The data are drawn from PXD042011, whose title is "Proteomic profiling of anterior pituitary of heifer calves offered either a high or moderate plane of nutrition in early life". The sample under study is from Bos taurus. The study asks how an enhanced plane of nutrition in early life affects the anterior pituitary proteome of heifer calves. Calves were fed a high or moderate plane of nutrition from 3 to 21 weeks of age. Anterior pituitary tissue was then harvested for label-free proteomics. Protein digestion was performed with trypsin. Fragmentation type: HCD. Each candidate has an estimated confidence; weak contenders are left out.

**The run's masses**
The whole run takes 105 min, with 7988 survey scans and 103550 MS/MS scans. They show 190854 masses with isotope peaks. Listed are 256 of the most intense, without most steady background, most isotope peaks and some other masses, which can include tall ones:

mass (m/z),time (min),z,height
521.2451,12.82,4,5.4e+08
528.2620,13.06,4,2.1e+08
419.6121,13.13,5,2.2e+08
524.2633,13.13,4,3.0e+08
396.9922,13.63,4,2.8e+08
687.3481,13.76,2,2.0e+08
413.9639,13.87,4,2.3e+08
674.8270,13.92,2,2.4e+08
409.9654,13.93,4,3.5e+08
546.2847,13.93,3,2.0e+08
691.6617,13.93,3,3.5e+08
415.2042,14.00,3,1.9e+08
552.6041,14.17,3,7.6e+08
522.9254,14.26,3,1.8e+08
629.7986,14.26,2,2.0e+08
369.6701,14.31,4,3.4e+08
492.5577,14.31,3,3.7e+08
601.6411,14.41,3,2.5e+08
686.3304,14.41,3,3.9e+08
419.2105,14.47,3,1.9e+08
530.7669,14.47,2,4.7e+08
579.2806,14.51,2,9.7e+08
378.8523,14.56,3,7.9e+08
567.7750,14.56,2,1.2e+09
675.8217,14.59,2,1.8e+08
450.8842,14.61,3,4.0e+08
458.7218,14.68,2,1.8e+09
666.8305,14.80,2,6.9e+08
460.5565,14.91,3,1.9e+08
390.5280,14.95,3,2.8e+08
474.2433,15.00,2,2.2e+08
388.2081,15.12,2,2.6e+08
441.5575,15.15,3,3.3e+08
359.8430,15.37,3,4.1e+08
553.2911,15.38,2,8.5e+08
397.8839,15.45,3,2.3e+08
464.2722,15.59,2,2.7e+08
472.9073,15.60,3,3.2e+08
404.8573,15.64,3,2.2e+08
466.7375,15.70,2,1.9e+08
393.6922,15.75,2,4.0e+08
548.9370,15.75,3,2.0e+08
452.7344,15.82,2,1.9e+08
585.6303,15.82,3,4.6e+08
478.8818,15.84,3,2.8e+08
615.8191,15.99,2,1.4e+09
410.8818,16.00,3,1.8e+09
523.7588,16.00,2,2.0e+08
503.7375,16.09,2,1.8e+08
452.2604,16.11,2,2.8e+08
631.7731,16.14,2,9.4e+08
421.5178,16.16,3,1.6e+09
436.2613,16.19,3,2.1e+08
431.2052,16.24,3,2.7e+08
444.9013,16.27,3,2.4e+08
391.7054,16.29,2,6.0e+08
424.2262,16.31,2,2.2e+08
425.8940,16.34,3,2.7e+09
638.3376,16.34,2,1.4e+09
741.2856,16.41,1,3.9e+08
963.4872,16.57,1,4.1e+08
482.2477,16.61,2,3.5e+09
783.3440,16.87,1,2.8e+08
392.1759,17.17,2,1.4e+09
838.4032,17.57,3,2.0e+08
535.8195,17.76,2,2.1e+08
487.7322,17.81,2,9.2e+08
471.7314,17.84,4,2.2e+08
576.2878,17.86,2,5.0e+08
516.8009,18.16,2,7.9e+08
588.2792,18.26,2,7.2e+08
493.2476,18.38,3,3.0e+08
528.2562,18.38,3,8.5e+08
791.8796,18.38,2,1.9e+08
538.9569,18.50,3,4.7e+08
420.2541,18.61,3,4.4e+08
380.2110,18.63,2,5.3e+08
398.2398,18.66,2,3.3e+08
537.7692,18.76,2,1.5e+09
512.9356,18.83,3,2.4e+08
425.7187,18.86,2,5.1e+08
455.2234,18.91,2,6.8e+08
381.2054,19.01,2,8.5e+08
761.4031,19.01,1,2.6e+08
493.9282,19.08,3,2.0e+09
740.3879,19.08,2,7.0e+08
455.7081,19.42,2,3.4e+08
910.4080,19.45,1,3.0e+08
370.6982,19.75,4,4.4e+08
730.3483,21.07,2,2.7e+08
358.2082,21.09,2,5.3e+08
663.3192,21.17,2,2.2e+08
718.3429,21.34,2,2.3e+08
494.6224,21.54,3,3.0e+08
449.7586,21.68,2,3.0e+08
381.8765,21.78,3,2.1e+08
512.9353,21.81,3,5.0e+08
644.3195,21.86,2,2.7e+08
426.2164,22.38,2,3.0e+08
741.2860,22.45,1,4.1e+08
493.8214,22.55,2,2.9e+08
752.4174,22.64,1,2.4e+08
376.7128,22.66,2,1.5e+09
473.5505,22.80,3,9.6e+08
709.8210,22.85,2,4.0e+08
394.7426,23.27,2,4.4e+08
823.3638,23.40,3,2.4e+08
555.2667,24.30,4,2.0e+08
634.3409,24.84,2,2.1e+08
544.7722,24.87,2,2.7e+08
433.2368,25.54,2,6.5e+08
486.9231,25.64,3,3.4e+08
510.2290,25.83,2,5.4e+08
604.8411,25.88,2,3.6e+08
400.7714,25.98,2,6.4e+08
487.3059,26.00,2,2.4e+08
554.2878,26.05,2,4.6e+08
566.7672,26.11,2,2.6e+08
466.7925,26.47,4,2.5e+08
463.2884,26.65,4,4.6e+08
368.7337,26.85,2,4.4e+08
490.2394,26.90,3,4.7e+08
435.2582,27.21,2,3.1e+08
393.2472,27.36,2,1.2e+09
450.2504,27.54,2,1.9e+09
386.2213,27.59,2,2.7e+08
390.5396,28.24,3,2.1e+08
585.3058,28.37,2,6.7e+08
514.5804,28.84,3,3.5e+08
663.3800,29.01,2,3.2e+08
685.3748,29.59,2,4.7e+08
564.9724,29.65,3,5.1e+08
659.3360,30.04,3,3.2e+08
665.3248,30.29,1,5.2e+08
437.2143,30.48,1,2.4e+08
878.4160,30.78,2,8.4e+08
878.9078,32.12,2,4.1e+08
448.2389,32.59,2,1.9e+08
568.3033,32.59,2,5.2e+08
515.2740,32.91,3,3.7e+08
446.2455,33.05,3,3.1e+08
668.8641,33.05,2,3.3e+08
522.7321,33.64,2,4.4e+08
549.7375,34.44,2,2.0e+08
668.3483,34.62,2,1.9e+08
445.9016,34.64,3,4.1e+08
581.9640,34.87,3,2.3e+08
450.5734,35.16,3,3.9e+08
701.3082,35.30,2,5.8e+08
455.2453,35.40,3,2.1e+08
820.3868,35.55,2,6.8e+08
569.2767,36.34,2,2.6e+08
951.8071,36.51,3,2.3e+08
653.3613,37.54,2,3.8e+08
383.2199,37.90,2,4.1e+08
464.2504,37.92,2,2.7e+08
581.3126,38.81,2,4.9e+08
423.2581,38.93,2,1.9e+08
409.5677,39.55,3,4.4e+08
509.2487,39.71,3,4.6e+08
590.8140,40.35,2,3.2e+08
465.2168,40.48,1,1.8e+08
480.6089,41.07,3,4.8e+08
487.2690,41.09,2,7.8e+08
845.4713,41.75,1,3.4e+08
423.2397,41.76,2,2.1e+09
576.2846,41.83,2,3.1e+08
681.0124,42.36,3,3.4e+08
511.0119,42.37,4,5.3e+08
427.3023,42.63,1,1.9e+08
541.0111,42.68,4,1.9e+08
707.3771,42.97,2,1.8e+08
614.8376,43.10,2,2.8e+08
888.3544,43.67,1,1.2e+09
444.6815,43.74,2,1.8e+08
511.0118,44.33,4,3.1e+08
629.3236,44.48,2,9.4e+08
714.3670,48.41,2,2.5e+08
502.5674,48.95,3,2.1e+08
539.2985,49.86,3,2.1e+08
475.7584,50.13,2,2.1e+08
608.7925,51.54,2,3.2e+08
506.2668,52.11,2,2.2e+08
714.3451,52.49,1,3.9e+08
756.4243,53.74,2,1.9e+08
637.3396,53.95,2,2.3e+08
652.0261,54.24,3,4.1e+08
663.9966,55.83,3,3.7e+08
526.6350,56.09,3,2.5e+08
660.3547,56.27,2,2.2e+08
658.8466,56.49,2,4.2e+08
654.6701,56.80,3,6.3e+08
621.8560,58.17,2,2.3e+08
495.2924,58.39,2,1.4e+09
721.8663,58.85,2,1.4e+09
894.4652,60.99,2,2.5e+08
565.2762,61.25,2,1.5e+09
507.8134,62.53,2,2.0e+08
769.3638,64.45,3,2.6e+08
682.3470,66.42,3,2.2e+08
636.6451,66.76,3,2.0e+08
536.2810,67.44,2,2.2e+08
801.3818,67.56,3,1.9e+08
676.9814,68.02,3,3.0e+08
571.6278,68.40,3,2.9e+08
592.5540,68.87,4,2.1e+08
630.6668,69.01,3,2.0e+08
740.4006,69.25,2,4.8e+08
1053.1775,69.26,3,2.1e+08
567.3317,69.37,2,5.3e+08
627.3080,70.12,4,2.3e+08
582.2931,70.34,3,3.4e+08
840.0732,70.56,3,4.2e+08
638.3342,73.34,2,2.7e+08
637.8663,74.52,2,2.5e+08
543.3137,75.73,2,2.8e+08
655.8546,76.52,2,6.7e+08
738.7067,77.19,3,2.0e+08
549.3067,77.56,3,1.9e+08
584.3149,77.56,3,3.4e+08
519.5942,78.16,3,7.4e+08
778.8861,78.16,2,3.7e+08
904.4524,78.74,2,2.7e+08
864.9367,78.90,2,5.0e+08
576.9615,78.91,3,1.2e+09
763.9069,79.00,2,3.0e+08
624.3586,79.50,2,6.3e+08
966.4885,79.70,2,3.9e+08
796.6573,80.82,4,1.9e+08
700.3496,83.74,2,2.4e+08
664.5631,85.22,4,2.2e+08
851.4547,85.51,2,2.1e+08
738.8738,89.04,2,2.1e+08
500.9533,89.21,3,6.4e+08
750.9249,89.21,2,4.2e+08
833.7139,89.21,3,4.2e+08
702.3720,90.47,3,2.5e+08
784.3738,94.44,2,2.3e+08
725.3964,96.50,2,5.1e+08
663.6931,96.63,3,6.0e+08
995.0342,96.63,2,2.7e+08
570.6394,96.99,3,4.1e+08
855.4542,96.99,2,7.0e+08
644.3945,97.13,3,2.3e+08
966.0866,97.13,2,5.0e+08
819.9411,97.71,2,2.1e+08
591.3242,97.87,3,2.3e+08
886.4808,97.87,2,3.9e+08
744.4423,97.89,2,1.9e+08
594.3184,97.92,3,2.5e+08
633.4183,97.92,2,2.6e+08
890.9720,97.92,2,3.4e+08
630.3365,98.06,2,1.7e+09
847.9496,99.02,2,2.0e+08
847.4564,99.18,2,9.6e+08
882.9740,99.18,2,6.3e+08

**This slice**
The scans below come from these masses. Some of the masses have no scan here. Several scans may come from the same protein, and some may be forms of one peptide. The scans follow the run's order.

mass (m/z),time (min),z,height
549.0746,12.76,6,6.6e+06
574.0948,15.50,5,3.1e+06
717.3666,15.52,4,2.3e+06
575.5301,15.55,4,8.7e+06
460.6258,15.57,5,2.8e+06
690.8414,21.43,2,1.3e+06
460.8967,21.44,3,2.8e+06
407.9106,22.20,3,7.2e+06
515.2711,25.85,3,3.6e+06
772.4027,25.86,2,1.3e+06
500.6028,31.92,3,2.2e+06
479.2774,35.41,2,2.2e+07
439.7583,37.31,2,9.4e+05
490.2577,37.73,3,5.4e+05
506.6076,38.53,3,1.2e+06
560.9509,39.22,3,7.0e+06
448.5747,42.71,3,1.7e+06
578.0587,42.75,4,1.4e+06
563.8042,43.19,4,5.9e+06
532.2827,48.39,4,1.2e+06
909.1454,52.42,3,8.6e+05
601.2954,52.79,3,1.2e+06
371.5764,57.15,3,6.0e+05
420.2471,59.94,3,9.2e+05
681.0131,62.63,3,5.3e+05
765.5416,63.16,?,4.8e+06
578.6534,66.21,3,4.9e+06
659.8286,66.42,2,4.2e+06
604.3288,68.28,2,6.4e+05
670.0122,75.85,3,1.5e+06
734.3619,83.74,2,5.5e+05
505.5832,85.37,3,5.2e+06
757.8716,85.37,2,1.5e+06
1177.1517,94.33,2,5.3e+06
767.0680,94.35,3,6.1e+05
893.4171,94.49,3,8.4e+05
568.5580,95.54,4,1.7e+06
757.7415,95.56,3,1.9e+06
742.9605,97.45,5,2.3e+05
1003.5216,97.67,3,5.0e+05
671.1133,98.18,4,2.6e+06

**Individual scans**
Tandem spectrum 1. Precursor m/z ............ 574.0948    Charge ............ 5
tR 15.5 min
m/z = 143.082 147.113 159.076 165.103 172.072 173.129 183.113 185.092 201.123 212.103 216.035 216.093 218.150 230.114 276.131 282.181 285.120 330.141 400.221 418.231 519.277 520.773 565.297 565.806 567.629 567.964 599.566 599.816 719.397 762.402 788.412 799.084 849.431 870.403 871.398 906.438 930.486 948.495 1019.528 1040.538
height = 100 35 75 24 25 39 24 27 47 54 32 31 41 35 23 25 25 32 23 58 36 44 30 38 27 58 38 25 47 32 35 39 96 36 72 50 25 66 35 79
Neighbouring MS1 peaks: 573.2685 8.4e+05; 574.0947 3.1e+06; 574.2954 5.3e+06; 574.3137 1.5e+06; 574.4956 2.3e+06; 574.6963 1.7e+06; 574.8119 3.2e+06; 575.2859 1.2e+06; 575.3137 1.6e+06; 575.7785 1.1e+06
Identified fragments: 143.082 -> b2, 849.431 -> b26^3+, 1040.538 -> y10, 159.076 -> int. AS, 418.231 -> y4, 212.103 -> b3-H2O, 201.123 -> int. SI, 719.397 -> y7, 520.773 -> y10^2+, 799.084 -> y23^3+, 173.129 -> int. SI-CO, 519.277 -> y5, 147.113 -> y1, 788.412 -> y15^2+, 230.114 -> b3, 330.141 -> int. SAGN, 185.092 -> int. PS, 172.072 -> int. GN, 183.113 -> int. SI-H2O, 400.221 -> y4-H2O
Matches:
- AASAGNPSSKPHSVPSHTLPSHSITPSSK - 90%

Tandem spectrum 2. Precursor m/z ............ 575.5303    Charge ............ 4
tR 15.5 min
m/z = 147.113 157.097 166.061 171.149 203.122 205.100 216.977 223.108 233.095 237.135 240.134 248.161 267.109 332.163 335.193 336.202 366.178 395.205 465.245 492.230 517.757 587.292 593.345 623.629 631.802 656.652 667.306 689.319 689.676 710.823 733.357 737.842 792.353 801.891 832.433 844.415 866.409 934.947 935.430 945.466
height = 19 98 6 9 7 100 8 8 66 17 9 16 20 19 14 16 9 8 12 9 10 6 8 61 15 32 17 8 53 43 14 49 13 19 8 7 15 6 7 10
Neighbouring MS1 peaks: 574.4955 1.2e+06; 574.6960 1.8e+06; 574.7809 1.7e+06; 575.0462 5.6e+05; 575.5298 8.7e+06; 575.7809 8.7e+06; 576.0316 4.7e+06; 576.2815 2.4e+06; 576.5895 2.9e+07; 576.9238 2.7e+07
Identified fragments: 205.100 -> a2, 233.095 -> b2, 623.629 -> y17^3+, 689.676 -> y19^3+, 737.842 -> y14^2+, 656.652 -> y18^3+, 267.109 -> int. HE, 147.113 -> y1, 801.891 -> y15^2+, 332.163 -> b3, 237.135 -> int. VH, 248.161 -> y2, 336.202 -> int. VVH, 866.409 -> y16^2+, 631.802 -> y12^2+, 733.357 -> y20^3+, 335.193 -> y3, 465.245 -> int. VVHE, 492.230 -> y14^3+, 366.178 -> int. VHE, 395.205 -> int. HEK, 689.319 -> y13^2+, 934.947 -> y17^2+
Matches:
- TMVVHEKPDDLGRGGNEESTK - 99%

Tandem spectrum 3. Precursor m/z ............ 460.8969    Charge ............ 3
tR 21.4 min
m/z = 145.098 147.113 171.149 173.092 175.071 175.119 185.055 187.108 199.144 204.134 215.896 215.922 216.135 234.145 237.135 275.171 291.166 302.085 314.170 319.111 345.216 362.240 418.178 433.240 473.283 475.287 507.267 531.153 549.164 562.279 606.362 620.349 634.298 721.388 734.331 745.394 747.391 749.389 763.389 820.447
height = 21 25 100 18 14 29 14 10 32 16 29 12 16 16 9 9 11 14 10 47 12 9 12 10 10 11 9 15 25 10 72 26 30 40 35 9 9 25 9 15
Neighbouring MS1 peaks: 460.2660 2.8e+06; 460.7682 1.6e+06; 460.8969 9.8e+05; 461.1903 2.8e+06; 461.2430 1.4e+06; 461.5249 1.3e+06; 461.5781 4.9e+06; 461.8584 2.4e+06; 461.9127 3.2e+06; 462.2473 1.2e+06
Identified fragments: 634.298 -> b5, 147.113 -> y1, 204.134 -> y2, 291.166 -> y3, 187.108 -> y2-NH3, 747.391 -> b6
Matches:
- QRDYALDVESGK - 90%
Another precursor seems to contribute: AAVHQLC(+57.02)QSLAGK (3+, m/z 461.58): 275.171 -> y3, 475.287 -> y5, 507.267 -> b5, 620.349 -> b6

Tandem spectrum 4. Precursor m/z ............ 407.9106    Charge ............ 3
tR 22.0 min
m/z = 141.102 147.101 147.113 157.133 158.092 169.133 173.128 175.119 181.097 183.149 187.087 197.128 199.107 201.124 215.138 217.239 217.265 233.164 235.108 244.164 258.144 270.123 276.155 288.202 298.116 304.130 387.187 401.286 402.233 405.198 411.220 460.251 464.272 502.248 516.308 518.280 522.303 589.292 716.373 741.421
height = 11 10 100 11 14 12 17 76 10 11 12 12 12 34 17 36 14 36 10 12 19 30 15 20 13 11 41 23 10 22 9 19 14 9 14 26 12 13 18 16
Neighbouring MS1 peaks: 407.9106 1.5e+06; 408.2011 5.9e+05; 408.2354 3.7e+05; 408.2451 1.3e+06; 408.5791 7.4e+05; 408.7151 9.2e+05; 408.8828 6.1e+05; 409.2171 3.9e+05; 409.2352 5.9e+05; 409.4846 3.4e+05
Identified fragments: 175.119 -> y1, 401.286 -> y3, 288.202 -> y2, 741.421 -> y6, 516.308 -> y4, 464.272 -> b4-NH3, 158.092 -> y1-NH3, 402.233 -> parent-NH3^3+, 411.220 -> b7^2+
Matches:
- RAPRPQDLIR - 99%

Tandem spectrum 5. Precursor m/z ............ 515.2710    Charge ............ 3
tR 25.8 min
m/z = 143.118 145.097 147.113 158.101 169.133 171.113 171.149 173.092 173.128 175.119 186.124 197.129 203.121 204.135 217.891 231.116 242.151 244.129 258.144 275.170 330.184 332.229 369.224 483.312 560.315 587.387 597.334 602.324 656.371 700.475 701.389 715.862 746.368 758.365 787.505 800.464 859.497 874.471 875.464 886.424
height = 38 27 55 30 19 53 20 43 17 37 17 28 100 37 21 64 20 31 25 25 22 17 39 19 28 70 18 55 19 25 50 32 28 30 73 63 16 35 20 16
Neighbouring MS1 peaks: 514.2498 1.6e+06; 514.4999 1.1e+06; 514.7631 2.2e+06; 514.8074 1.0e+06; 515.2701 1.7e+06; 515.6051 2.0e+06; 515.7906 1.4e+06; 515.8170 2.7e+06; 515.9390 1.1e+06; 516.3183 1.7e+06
Identified fragments: 147.113 -> y1, 171.113 -> b2, 143.118 -> a2, 874.471 -> y7, 715.862 -> y13^2+, 746.368 -> y6, 275.170 -> y2, 258.144 -> y2-NH3
Matches:
- LGVDDAVKEENVQK - 90%

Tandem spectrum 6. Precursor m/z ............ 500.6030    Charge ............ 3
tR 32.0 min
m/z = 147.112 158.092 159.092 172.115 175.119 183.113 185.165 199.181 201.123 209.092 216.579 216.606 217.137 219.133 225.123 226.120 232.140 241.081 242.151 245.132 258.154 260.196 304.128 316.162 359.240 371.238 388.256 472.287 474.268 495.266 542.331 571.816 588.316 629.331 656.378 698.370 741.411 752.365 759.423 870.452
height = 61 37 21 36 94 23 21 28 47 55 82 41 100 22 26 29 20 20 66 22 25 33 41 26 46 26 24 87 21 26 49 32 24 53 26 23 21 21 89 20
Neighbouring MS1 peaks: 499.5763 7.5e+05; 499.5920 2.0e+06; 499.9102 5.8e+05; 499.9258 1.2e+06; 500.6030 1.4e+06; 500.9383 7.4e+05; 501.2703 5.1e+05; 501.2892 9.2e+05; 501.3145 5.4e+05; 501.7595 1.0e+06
Identified fragments: 175.119 -> y1, 629.331 -> y11^2+, 359.240 -> y3, 158.092 -> y1-NH3, 571.816 -> y10^2+, 226.120 -> b2-NH3, 588.316 -> y5, 474.268 -> y4
Matches:
- NKDGRLDLNDLAR - 99%

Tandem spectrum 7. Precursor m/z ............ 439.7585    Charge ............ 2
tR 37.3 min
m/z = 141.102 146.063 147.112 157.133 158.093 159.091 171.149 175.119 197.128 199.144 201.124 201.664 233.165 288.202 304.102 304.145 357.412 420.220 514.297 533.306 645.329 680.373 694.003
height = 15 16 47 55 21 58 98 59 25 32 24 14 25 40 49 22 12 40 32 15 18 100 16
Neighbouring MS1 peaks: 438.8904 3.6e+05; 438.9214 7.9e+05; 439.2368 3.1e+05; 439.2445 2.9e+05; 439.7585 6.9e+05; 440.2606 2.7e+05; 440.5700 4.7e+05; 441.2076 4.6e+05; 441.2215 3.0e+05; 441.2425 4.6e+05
Identified fragments: 680.373 -> y6, 171.149 -> a2, 175.119 -> y1, 420.220 -> y4, 199.144 -> b2, 158.093 -> y1-NH3, 533.306 -> y5
Matches:
- VVFLTGSR - 99%

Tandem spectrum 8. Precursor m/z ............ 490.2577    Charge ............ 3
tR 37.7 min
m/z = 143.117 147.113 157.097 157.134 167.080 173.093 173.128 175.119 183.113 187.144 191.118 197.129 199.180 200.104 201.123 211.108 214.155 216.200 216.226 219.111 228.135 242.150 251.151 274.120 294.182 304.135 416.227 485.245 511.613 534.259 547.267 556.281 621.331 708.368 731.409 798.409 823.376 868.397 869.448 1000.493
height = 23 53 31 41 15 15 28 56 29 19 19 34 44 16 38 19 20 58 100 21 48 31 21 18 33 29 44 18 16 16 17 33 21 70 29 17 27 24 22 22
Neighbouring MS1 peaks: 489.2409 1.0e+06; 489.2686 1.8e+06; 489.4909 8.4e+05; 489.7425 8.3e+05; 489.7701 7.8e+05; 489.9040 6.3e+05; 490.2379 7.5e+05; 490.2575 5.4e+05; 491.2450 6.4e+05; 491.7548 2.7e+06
Identified fragments: 147.113 -> y1, 228.135 -> b2, 556.281 -> y5, 1000.493 -> y9, 869.448 -> y8, 621.331 -> y11^2+, 211.108 -> b2-NH3, 485.245 -> y4, 798.409 -> y7
Matches:
- VQLQMAELANSHK - 99%

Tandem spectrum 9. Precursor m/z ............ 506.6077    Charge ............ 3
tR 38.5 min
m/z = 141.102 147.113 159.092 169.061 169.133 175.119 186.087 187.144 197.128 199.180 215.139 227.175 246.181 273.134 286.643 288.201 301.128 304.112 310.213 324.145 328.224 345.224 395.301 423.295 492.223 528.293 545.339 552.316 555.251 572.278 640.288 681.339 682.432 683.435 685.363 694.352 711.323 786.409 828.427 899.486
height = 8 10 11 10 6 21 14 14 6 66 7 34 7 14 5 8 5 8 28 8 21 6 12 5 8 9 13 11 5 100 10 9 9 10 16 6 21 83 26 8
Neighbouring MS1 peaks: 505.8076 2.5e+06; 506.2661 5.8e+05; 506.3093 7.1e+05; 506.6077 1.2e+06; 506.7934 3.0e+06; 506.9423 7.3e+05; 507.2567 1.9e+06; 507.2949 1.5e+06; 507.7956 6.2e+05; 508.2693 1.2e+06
Identified fragments: 175.119 -> y1, 545.339 -> y5, 288.201 -> y2, 492.223 -> b4, 345.224 -> y3
Matches:
- YGRDPPTSVSLGLR - 90%

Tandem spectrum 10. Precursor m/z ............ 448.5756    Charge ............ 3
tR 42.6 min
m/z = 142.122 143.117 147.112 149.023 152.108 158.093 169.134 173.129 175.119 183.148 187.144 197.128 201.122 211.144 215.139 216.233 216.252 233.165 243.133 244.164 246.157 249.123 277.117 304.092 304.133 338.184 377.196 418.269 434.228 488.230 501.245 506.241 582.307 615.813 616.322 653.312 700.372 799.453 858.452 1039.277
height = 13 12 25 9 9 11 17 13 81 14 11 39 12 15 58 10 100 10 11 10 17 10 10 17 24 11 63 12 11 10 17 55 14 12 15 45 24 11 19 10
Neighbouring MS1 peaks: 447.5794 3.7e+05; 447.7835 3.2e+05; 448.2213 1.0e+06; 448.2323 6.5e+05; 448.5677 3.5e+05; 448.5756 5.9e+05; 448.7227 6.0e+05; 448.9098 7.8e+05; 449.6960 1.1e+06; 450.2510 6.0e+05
Identified fragments: 175.119 -> y1, 377.196 -> y8^3+, 215.139 -> b2, 197.128 -> b2-H2O, 858.452 -> y6, 501.245 -> y3, 615.813 -> y9^2+, 158.093 -> y1-NH3, 187.144 -> a2, 338.184 -> y2
Matches:
- LTDRPIFYYR - 99%

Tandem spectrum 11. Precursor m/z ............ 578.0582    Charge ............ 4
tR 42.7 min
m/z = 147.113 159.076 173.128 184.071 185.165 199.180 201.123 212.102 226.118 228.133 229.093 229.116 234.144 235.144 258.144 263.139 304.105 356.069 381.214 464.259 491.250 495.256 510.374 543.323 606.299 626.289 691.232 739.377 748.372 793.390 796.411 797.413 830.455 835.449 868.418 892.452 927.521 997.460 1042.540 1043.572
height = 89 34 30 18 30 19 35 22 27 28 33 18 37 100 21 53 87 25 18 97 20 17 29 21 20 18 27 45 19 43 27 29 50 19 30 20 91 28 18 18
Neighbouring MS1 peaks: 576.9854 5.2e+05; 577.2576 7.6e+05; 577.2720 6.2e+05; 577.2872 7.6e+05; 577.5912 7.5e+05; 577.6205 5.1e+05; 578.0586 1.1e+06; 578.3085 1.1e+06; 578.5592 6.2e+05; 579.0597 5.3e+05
Identified fragments: 464.259 -> y8^2+, 927.521 -> y8, 147.113 -> y1, 830.455 -> y7, 793.390 -> b7, 234.144 -> y2, 212.102 -> b2, 892.452 -> b8, 491.250 -> int. YVLD, 1042.540 -> y9
Matches:
- (+57.02)-GPAREPQVYVLDPPKEELSK - 35%

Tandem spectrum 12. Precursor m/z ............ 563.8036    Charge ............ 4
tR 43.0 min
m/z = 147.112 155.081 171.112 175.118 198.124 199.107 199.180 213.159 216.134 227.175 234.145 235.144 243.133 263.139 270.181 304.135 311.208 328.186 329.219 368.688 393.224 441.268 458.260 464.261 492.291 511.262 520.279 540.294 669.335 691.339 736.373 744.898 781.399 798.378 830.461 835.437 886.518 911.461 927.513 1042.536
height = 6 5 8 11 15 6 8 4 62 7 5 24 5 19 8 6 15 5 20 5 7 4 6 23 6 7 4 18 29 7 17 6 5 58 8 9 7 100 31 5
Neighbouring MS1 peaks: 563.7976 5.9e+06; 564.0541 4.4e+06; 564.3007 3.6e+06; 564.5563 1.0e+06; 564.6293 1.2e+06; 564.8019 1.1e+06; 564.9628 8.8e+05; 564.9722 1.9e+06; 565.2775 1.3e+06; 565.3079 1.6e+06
Identified fragments: 216.134 -> y2-H2O, 927.513 -> y8, 235.144 -> int. VY-CO, 464.261 -> y8^2+, 329.219 -> y3-H2O, 263.139 -> int. VY, 736.373 -> b7, 198.124 -> a3, 835.437 -> b8, 830.461 -> y7, 511.262 -> b5, 458.260 -> y4-H2O, 147.112 -> y1, 234.145 -> y2, 155.081 -> b2, 328.186 -> int. VLD, 368.688 -> b7^2+, 1042.536 -> y9, 243.133 -> int. EL, 213.159 -> int. VL
Matches:
- GPAREPQVYVLDPPKEELSK - 90%

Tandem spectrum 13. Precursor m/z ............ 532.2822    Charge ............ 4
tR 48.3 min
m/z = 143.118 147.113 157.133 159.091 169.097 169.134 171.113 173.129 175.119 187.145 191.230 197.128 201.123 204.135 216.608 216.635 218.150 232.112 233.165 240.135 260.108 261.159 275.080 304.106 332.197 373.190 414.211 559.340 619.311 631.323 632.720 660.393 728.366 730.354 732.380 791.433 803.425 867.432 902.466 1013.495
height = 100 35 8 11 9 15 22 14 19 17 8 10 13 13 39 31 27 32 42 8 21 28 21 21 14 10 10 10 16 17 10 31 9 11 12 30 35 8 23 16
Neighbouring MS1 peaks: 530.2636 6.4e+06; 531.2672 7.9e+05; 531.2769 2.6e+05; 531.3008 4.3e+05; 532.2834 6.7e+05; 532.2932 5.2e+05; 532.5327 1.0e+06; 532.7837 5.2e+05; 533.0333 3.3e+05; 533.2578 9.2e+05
Identified fragments: 143.118 -> a2, 147.113 -> y1, 218.150 -> y2, 902.466 -> y8, 171.113 -> b2, 631.323 -> y5, 201.123 -> y2-NH3, 373.190 -> int. C(+57.02)VL, 728.366 -> y14^2+
Matches:
- AVC(+57.02)VLKGDGPVQGTIHFEAK - 90%

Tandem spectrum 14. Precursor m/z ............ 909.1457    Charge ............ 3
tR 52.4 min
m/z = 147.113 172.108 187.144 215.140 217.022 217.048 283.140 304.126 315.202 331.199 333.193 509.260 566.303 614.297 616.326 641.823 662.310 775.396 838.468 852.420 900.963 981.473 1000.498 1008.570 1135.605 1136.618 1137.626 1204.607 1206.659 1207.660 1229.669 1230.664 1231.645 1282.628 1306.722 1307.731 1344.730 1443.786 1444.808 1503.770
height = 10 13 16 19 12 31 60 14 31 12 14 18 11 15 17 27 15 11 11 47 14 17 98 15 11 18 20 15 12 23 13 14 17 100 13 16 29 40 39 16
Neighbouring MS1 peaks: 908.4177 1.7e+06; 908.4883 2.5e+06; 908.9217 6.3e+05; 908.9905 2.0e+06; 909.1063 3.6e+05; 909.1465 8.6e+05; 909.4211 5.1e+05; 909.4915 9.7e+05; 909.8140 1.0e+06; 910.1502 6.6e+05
Identified fragments: 1282.628 -> y11, 1000.498 -> y8, 283.140 -> int. PGQ, 1443.786 -> b13, 1344.730 -> b12, 641.823 -> y11^2+, 215.140 -> b2, 1231.645 -> b11, 616.326 -> b11^2+, 187.144 -> a2, 662.310 -> y5, 775.396 -> y6
Matches:
- ITPVVQQHQEALVPGQPQLNVC(+57.02)NR - 90%

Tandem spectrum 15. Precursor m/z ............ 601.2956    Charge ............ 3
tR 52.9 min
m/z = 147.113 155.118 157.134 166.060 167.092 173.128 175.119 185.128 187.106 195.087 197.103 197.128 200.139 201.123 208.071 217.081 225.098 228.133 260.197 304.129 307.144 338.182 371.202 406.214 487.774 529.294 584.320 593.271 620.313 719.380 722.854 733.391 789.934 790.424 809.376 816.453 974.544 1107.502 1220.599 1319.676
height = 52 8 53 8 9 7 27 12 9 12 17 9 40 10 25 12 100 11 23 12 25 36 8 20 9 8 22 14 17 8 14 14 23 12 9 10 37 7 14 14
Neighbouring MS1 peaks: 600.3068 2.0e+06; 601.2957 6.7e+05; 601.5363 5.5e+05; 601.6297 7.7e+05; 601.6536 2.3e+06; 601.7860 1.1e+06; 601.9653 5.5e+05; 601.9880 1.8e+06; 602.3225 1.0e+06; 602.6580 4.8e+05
Identified fragments: 157.134 -> a2, 147.113 -> y1, 593.271 -> y10-NH3^2+, 185.128 -> b2, 809.376 -> y14^2+
Matches:
- AISEAKLEEYTGTMMK - 60%

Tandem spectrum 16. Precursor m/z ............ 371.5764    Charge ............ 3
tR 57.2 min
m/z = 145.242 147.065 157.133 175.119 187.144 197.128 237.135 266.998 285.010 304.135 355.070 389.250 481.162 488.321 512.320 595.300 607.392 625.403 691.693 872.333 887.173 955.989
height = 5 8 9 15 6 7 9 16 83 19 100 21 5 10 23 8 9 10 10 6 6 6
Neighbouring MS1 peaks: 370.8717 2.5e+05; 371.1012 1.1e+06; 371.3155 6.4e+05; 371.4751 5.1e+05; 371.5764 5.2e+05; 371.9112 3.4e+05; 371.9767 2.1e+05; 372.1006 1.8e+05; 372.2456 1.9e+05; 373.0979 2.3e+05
Identified fragments: 512.320 -> b4, 389.250 -> y3, 175.119 -> y1, 625.403 -> b5, 488.321 -> y4, 607.392 -> b5-H2O
Matches:
- LRIEIVTLR - 99%

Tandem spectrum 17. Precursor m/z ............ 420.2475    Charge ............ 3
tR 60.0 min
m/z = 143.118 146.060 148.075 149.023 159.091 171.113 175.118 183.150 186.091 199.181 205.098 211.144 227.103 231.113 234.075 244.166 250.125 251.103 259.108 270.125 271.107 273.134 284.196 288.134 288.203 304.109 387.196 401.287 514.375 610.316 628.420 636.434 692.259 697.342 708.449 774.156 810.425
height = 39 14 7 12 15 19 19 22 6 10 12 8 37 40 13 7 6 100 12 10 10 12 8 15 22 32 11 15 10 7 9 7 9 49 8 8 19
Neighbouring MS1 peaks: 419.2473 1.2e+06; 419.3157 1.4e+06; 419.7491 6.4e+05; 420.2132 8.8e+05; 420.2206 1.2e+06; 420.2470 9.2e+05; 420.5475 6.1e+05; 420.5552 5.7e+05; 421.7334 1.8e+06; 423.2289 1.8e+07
Identified fragments: 288.203 -> y2, 175.118 -> y1, 401.287 -> y3, 387.196 -> b3, 514.375 -> y4, 628.420 -> y5
Matches:
- TREPFNLLLR - 90%

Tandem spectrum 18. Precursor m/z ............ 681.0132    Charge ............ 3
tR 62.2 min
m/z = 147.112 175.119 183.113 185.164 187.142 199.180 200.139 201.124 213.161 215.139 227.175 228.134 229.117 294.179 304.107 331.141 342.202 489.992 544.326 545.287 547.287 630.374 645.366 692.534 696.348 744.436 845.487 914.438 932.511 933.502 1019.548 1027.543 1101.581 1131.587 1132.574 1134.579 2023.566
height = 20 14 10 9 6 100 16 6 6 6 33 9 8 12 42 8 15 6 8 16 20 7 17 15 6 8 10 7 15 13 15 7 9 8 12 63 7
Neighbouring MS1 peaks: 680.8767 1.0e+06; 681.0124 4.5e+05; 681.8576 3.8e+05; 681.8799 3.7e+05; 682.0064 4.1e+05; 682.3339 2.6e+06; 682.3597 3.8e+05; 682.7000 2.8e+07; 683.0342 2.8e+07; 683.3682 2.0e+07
Identified fragments: -
Matches: not identified
Several fragments fit a peptide of similar m/z: LLDSSTVTHLFK (2+, m/z 680.88): 147.112 -> y1, 227.175 -> b2, 294.179 -> y2, 342.202 -> b3, 544.326 -> y4, 744.436 -> y6, 845.487 -> y7, 1019.548 -> y9, 1134.579 -> y10

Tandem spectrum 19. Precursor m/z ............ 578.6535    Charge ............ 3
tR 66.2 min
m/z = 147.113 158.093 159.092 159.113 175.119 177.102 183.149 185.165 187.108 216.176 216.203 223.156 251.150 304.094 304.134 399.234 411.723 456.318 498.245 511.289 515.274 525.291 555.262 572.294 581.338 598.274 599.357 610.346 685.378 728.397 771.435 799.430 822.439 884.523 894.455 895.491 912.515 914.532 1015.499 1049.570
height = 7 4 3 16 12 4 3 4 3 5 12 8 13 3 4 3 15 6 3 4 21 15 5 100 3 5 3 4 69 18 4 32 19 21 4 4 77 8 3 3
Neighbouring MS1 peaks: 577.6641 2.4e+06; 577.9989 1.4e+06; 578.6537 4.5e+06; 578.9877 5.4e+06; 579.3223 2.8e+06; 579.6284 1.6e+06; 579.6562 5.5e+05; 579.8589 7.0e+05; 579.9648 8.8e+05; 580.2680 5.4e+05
Identified fragments: 572.294 -> y5, 912.515 -> b8, 685.378 -> y6, 799.430 -> b7, 515.274 -> y4, 884.523 -> a8, 822.439 -> y7, 728.397 -> b6, 525.291 -> b9^2+, 411.723 -> y7^2+, 251.150 -> int. LH, 175.119 -> y1, 223.156 -> int. LH-CO, 771.435 -> a7, 610.346 -> b11^2+, 158.093 -> y1-NH3, 895.491 -> b8-NH3, 159.092 -> immonium W, 399.234 -> b3, 581.338 -> b5-H2O, 498.245 -> y4-NH3, 599.357 -> b5, 1049.570 -> b9
Matches:
- RLELSEALHLGPGWR - 99%

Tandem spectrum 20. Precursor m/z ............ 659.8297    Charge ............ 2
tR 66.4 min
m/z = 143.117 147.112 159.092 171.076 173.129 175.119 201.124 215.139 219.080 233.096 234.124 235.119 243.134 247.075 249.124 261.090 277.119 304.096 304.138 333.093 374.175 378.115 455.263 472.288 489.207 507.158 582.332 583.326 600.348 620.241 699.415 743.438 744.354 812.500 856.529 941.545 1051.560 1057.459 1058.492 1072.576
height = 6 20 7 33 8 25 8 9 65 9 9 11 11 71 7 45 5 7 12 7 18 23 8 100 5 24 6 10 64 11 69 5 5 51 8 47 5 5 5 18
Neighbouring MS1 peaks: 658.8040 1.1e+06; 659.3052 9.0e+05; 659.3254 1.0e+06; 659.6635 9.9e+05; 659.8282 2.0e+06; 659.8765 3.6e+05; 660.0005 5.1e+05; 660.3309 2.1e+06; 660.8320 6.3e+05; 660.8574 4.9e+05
Identified fragments: 472.288 -> y4, 247.075 -> b2, 699.415 -> y6, 219.080 -> a2, 600.348 -> y5, 812.500 -> y7, 941.545 -> y8, 261.090 -> int. ME, 175.119 -> y1, 507.158 -> b4, 378.115 -> b3, 374.175 -> int. MEL, 1072.576 -> y9, 620.241 -> b5, 243.134 -> int. EL, 583.326 -> y5-NH3, 233.096 -> int. ME-CO, 215.139 -> int. EL-CO, 173.129 -> int. SI-CO, 455.263 -> y4-NH3, 201.124 -> int. SI, 582.332 -> y5-H2O
Matches:
- DMMELVQPSIR - 99%

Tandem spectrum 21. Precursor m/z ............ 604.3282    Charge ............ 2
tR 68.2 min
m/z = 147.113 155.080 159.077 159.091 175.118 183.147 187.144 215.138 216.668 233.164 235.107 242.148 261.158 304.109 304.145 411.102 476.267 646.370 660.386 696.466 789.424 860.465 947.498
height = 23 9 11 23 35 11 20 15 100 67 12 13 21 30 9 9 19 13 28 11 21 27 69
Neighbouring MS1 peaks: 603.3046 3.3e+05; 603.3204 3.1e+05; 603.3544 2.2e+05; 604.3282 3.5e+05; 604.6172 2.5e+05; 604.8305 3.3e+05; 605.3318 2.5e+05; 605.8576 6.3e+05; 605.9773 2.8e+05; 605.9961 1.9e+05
Identified fragments: 947.498 -> y9, 233.164 -> a2, 175.118 -> y1, 660.386 -> y6, 860.465 -> y8, 789.424 -> b8, 261.158 -> b2, 476.267 -> y4, 242.148 -> int. AIG, 159.077 -> int. SA
Matches:
- FLSAEAIGIMR - 99%

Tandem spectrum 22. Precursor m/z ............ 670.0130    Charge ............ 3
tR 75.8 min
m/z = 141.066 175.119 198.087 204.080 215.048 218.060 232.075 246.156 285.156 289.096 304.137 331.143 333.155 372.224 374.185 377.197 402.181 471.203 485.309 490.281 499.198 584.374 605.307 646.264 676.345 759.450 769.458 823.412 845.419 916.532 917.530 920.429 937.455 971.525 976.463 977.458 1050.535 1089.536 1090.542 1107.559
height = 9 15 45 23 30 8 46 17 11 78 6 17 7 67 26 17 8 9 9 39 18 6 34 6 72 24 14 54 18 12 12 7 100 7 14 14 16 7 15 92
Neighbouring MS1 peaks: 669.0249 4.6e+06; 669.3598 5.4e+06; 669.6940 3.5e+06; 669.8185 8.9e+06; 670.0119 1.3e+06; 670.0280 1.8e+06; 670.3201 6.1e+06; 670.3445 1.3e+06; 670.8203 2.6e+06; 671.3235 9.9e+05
Identified fragments: 759.450 -> y7, 175.119 -> y1, 971.525 -> y9
Matches:
- HAC(+57.02)HALLYAPDPGLLFGR - 60%
Another precursor seems to contribute: AC(+57.02)GLNFADLMAR (2+, m/z 669.82): 232.075 -> b2, 246.156 -> y2, 289.096 -> b3, 377.197 -> y3, 402.181 -> b4, 490.281 -> y4, 605.307 -> y5, 676.345 -> y6, 823.412 -> y7, 937.455 -> y8, 1050.535 -> y9, 1107.559 -> y10

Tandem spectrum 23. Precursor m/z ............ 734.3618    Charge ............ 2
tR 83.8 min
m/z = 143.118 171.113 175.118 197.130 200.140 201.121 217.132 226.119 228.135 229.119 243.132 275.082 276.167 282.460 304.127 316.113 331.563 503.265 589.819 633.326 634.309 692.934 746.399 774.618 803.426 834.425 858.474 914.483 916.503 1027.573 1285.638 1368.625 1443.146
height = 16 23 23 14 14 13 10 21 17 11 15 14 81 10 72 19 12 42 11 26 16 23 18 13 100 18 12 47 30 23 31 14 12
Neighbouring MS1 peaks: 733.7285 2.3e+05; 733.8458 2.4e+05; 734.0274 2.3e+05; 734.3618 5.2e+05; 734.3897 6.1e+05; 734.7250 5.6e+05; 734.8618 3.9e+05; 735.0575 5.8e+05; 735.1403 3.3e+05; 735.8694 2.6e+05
Identified fragments: 503.265 -> y4, 834.425 -> b8, 634.309 -> b6, 1368.625 -> y12
Matches:
- VGGC(+57.02)FLSLMPQMK - 85%
Another precursor seems to contribute: RPFTQNLGLEELGIELDTR (3+, m/z 734.39): 175.118 -> y1, 276.167 -> y2, 746.399 -> y6, 803.426 -> y7, 914.483 -> b8, 1027.573 -> b9

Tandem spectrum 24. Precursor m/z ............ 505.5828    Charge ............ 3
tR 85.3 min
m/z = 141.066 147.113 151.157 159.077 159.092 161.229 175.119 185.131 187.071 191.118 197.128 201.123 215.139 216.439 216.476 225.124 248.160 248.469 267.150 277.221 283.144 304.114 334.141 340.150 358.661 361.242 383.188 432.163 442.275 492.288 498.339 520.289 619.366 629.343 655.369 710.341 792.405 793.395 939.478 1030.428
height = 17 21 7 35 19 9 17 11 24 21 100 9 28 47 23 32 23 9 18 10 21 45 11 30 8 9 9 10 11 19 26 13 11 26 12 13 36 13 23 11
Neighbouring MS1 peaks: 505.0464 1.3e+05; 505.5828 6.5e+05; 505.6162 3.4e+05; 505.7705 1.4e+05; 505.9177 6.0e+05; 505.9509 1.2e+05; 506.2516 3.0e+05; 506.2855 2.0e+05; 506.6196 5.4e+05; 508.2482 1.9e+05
Identified fragments: 792.405 -> y6, 225.124 -> b2-H2O, 340.150 -> b3-H2O, 215.139 -> a2, 629.343 -> y5, 939.478 -> y7, 248.160 -> y2, 147.113 -> y1, 492.288 -> y4, 334.141 -> int. DAF, 361.242 -> y3
Matches:
- ELDAFFYHMLTK - 99%

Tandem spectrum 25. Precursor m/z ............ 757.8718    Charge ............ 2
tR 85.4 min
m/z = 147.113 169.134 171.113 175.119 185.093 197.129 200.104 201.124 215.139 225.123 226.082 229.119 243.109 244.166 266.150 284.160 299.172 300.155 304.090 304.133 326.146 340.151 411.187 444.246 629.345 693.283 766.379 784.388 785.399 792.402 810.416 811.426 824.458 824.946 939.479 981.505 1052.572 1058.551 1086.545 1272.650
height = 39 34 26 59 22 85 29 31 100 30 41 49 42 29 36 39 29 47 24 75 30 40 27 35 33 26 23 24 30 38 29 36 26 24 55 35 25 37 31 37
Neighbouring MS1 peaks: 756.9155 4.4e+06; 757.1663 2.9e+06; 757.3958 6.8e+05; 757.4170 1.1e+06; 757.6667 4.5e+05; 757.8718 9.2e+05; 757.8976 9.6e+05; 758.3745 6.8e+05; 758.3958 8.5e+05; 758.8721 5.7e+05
The same neutral mass as scan 24, at another charge and at about the same time. Shared peaks include scan 24's y1, y5, y6 and y7.
Identified fragments: 215.139 -> a2, 939.479 -> y7, 300.155 -> int. LDA, 340.151 -> b3-H2O, 147.113 -> y1, 792.402 -> y6, 629.345 -> y5, 1086.545 -> y8, 225.123 -> b2-H2O, 411.187 -> b4-H2O
Matches:
- ELDAFFYHMLTK - 90%

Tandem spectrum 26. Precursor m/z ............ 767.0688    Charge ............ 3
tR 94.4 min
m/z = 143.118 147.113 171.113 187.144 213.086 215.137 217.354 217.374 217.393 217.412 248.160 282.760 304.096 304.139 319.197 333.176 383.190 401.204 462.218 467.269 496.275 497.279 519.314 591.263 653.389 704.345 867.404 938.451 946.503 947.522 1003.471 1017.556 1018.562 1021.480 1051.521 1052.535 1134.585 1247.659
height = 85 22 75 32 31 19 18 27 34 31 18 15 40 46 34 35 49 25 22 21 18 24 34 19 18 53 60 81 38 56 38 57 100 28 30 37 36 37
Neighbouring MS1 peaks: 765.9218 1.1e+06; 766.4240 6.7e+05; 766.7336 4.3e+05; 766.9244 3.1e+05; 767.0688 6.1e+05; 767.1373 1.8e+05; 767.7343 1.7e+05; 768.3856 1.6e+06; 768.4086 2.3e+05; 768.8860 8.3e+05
Identified fragments: 938.451 -> y8, 867.404 -> y7, 704.345 -> y6, 1003.471 -> b10-H2O, 1247.659 -> b12, 1134.585 -> b11, 333.176 -> y3, 1051.521 -> y9, 1021.480 -> b10, 147.113 -> y1, 462.218 -> y4, 591.263 -> y5
Matches:
- KFGISANDTSILIAYIEEGEK isolated at M+1 - 99%

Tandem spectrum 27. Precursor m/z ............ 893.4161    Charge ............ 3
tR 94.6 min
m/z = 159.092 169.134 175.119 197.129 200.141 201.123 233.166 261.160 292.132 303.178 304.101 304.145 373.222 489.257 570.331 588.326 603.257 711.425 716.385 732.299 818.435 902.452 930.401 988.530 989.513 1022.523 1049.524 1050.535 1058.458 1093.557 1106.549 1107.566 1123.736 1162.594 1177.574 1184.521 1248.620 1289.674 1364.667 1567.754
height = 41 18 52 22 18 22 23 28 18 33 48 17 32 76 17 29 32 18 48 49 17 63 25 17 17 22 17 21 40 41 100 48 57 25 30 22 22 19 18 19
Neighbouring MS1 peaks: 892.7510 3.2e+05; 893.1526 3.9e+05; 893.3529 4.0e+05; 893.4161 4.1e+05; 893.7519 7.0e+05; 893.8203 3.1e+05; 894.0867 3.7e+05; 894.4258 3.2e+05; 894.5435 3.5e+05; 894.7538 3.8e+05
Identified fragments: 1106.549 -> y8, 489.257 -> y3, 175.119 -> y1, 732.299 -> b6, 716.385 -> y5, 159.092 -> immonium W, 1058.458 -> b9, 303.178 -> y2, 603.257 -> b5, 588.326 -> y4, 930.401 -> b8, 201.123 -> int. SL, 1248.620 -> y10, 1050.535 -> y7 iso1, 1049.524 -> y7
Matches:
- (+42.01)-MDSAREPTQGSLDAAGFWQVWQR - 99%

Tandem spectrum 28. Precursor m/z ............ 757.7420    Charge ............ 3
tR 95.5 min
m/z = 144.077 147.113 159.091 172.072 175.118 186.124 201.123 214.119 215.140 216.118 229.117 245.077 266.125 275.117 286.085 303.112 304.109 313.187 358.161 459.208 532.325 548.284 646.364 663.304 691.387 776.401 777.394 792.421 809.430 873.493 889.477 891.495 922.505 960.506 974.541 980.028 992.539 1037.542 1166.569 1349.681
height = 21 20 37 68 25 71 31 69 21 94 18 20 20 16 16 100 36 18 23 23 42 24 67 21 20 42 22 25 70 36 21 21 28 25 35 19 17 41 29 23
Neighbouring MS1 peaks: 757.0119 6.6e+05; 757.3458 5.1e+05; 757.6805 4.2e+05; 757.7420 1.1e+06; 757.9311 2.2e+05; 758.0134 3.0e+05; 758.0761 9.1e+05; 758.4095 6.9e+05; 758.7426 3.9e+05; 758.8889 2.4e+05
Identified fragments: 186.124 -> a2, 809.430 -> y7, 214.119 -> b2, 646.364 -> y6, 532.325 -> y5, 1037.542 -> y9, 873.493 -> b8-H2O, 974.541 -> b9-H2O, 201.123 -> int. TV, 1166.569 -> y10, 922.505 -> y8, 792.421 -> b7, 459.208 -> int. TLED, 1349.681 -> b12, 358.161 -> int. LED, 891.495 -> b8, 215.140 -> int. LT, 147.113 -> y1, 691.387 -> b6, 266.125 -> int. HQ, 245.077 -> int. ED, 980.028 -> y17^2+, 229.117 -> int. DL, 313.187 -> b3, 992.539 -> b9
Matches:
- NVVHQLTVTLEDLYNGATRK - 99%
Another precursor seems to contribute: NGMVEDWDSFQAILDHTYK (3+, m/z 757.01): 172.072 -> b2, 303.112 -> b3, 548.284 -> y4, 663.304 -> y5, 889.477 -> y7

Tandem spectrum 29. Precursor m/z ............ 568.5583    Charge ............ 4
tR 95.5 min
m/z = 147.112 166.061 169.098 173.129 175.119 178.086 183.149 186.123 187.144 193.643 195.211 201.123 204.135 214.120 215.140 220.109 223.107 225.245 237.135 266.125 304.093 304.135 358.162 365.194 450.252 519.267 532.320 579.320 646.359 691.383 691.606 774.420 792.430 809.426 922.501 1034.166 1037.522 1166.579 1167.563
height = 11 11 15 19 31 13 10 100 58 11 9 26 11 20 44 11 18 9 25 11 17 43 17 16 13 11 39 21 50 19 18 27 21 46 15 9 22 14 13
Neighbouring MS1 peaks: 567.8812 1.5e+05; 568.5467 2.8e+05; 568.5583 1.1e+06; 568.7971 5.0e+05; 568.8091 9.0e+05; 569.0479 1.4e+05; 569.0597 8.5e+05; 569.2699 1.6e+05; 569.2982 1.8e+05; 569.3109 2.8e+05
Same neutral mass as scan 28, at another charge and at about the same time. The peaks in common include scan 28's b7, y1, y5, y6, y7, y8, y9 and y10.
Identified fragments: 186.123 -> a2, 187.144 -> int. LT-CO, 646.359 -> y6, 809.426 -> y7, 215.140 -> int. LT, 532.320 -> y5, 774.420 -> b7-H2O, 201.123 -> int. TV, 237.135 -> int. VH, 1037.522 -> y9, 792.430 -> b7, 214.120 -> b2, 173.129 -> int. TV-CO, 691.383 -> b6, 365.194 -> int. VHQ, 922.501 -> y8, 1166.579 -> y10, 450.252 -> b4, 266.125 -> int. HQ, 147.112 -> y1, 519.267 -> y9^2+
Matches:
- NVVHQLTVTLEDLYNGATRK - 99%

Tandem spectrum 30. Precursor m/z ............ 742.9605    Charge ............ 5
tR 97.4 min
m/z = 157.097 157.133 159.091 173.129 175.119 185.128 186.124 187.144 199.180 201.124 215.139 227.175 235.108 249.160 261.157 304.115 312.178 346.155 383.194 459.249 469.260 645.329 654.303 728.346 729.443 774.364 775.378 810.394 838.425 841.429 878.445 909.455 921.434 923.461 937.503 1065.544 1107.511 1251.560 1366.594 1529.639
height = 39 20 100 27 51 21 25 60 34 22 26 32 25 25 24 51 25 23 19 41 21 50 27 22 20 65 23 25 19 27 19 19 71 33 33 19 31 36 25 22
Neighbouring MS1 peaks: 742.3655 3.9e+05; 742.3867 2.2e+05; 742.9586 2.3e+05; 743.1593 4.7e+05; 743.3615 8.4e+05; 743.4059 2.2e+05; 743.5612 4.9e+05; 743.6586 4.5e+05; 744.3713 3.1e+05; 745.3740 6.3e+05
Identified fragments: 159.091 -> immonium W, 921.434 -> y6, 774.364 -> y5, 175.119 -> y1, 645.329 -> y4, 459.249 -> y3, 157.097 -> b2, 1251.560 -> y9, 923.461 -> b9, 1107.511 -> y7, 173.129 -> int. VT-CO, 312.178 -> y2, 810.394 -> b8, 235.108 -> int. AY, 1366.594 -> y10, 186.124 -> int. GK, 346.155 -> int. C(+57.02)GK, 1529.639 -> y11, 201.124 -> int. VT, 185.128 -> int. IA, 157.133 -> int. IA-CO, 1065.544 -> b11, 383.194 -> int. PDVA
Matches:
- GVTAC(+57.02)HIALAAYLC(+57.02)GKPDVAIYDGSWFEWFHR - 90%

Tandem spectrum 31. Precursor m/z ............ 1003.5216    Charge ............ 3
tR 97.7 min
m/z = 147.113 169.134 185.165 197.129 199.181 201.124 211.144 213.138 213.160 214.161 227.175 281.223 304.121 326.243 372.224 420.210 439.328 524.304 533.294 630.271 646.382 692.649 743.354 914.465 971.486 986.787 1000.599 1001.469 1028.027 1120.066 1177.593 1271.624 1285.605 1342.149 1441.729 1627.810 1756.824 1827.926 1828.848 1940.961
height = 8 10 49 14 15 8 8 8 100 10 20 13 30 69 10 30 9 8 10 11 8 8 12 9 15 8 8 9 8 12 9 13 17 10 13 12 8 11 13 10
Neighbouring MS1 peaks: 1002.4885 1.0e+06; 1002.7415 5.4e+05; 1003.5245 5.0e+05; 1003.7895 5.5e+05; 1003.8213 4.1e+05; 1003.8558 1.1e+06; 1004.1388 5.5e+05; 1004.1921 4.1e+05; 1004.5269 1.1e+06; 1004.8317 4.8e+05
Identified fragments: 213.160 -> b2, 326.243 -> b3, 185.165 -> a2, 420.210 -> y4, 227.175 -> int. LL, 1285.605 -> y24^2+, 199.181 -> int. LL-CO, 1441.729 -> y13, 1271.624 -> y11, 1120.066 -> y21^2+, 1627.810 -> y15, 214.161 -> b2 iso1, 533.294 -> y5, 1342.149 -> y25^2+, 1940.961 -> y18, 1177.593 -> y22^2+, 439.328 -> b4, 914.465 -> y17^2+, 1756.824 -> y16, 201.124 -> int. LS, 646.382 -> y6, 147.113 -> y1
Matches:
- VLLLSEDGQILAEADGLSTNHWLIGTDK - 99%

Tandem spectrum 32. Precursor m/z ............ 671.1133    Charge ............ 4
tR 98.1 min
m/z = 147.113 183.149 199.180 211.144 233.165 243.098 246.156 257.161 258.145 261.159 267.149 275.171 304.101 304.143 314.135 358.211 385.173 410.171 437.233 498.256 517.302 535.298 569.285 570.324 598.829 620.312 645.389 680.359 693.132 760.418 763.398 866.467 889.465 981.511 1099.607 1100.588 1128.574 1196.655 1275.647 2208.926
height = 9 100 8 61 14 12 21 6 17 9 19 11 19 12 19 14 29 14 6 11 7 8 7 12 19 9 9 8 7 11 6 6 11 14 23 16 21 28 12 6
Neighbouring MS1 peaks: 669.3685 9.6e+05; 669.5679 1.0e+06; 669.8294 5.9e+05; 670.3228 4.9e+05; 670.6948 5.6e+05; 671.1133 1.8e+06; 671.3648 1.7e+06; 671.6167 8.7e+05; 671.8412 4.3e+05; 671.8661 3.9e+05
Identified fragments: 183.149 -> a2, 211.144 -> b2, 1196.655 -> y10, 1099.607 -> y9, 598.829 -> y10^2+, 258.145 -> y2-NH3, 410.171 -> int. FFD, 233.165 -> int. LF-CO, 358.211 -> b3, 275.171 -> y2, 760.418 -> y6, 889.465 -> y7, 645.389 -> y5, 261.159 -> int. LF, 620.312 -> b5, 147.113 -> y1, 680.359 -> int. PPLEDK, 517.302 -> y4, 257.161 -> y2-H2O
Matches:
- PLFFDLALNHVAFPPLEDKLEQK - 99%

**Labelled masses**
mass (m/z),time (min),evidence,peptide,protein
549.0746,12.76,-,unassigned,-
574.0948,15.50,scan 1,AASAGNPSSKPHSVPSHTLPSHSITPSSK,ARHGEF7
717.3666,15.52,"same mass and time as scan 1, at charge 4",AASAGNPSSKPHSVPSHTLPSHSITPSSK,ARHGEF7
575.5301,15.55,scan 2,TMVVHEKPDDLGRGGNEESTK,SOD1
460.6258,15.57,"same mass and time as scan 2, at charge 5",TMVVHEKPDDLGRGGNEESTK,SOD1
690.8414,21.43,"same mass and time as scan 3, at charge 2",QRDYALDVESGK,SRP68
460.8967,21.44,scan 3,QRDYALDVESGK,SRP68
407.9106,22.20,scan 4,RAPRPQDLIR,SRP68
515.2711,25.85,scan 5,LGVDDAVKEENVQK,SCGN
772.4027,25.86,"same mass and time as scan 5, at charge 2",LGVDDAVKEENVQK,SCGN
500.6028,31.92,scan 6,NKDGRLDLNDLAR,SCGN
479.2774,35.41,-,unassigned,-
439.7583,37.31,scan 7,VVFLTGSR,CHPF
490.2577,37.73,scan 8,VQLQMAELANSHK,RABEP2
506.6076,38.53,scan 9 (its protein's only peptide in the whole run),YGRDPPTSVSLGLR,EYA1 (rests on one peptide)
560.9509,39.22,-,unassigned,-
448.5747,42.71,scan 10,LTDRPIFYYR,GALNS
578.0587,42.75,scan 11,(+57.02)-GPAREPQVYVLDPPKEELSK (only a guess),"Ig-like domain-containing protein (A0AAA9T0J6), if the peptide is right"
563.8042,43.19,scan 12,GPAREPQVYVLDPPKEELSK,Ig-like domain-containing protein (A0AAA9T0J6)
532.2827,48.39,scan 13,AVC(+57.02)VLKGDGPVQGTIHFEAK,SOD1
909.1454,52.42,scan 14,ITPVVQQHQEALVPGQPQLNVC(+57.02)NR,GALNS
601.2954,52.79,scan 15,AISEAKLEEYTGTMMK (uncertain),"SCGN, if the peptide is right"
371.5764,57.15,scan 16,LRIEIVTLR,RABEP2
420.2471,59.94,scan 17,TREPFNLLLR,DHRS13
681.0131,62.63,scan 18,unassigned,-
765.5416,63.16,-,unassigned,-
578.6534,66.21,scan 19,RLELSEALHLGPGWR,NUDT16
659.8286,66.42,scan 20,DMMELVQPSIR,SCGN
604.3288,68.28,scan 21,FLSAEAIGIMR,PKN1
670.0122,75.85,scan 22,HAC(+57.02)HALLYAPDPGLLFGR (uncertain),"NUDT16, if the peptide is right"
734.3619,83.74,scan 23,VGGC(+57.02)FLSLMPQMK,ARHGEF7
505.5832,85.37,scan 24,ELDAFFYHMLTK,SCGN
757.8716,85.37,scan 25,ELDAFFYHMLTK,SCGN
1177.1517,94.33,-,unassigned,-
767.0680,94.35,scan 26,KFGISANDTSILIAYIEEGEK isolated at M+1,TPRKB
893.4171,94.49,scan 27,(+42.01)-MDSAREPTQGSLDAAGFWQVWQR,SCGN
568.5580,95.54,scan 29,NVVHQLTVTLEDLYNGATRK,DNAJA1
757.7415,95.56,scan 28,NVVHQLTVTLEDLYNGATRK,DNAJA1
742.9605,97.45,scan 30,GVTAC(+57.02)HIALAAYLC(+57.02)GKPDVAIYDGSWFEWFHR,TST
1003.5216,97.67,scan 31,VLLLSEDGQILAEADGLSTNHWLIGTDK,NAGK
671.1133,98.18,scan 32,PLFFDLALNHVAFPPLEDKLEQK,SRP68

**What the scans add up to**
- Scans 1 and 23: 2 peptides of Rho guanine nucleotide exchange factor 7 (ARHGEF7, F1MBM9). These scans cover residues 325-337 and 558-586 of its 862 residues.
- Scans 2 and 13: 2 peptides of Superoxide dismutase [Cu-Zn] (SOD1, P00442). These scans cover residues 5-24 and 115-135 of its 152 residues.
- Scans 3, 4 and 32: 3 peptides of Signal recognition particle subunit SRP68 (SRP68, A0A3Q1LNK7). These scans cover residues 361-372, 417-426 and 587-609 of its 626 residues.
- Scans 5, 6, 20, 24, 25 and 27: 5 peptides of Secretagogin (SCGN, A5PJN0). These scans cover residues 1-23, 36-61, 164-176 and 228-238 of its 276 residues. Scan 15 may belong here too.
- Scans 8 and 16: 2 peptides of Rab GTPase-binding effector protein 2 (RABEP2, A4FUG8). These scans cover residues 357-369 and 440-448 of its 585 residues.
- Scans 10 and 14: 2 peptides of N-acetylgalactosamine-6-sulfatase (GALNS, A0AAA9U1E9). These scans cover residues 448-457 and 539-562 of its 593 residues.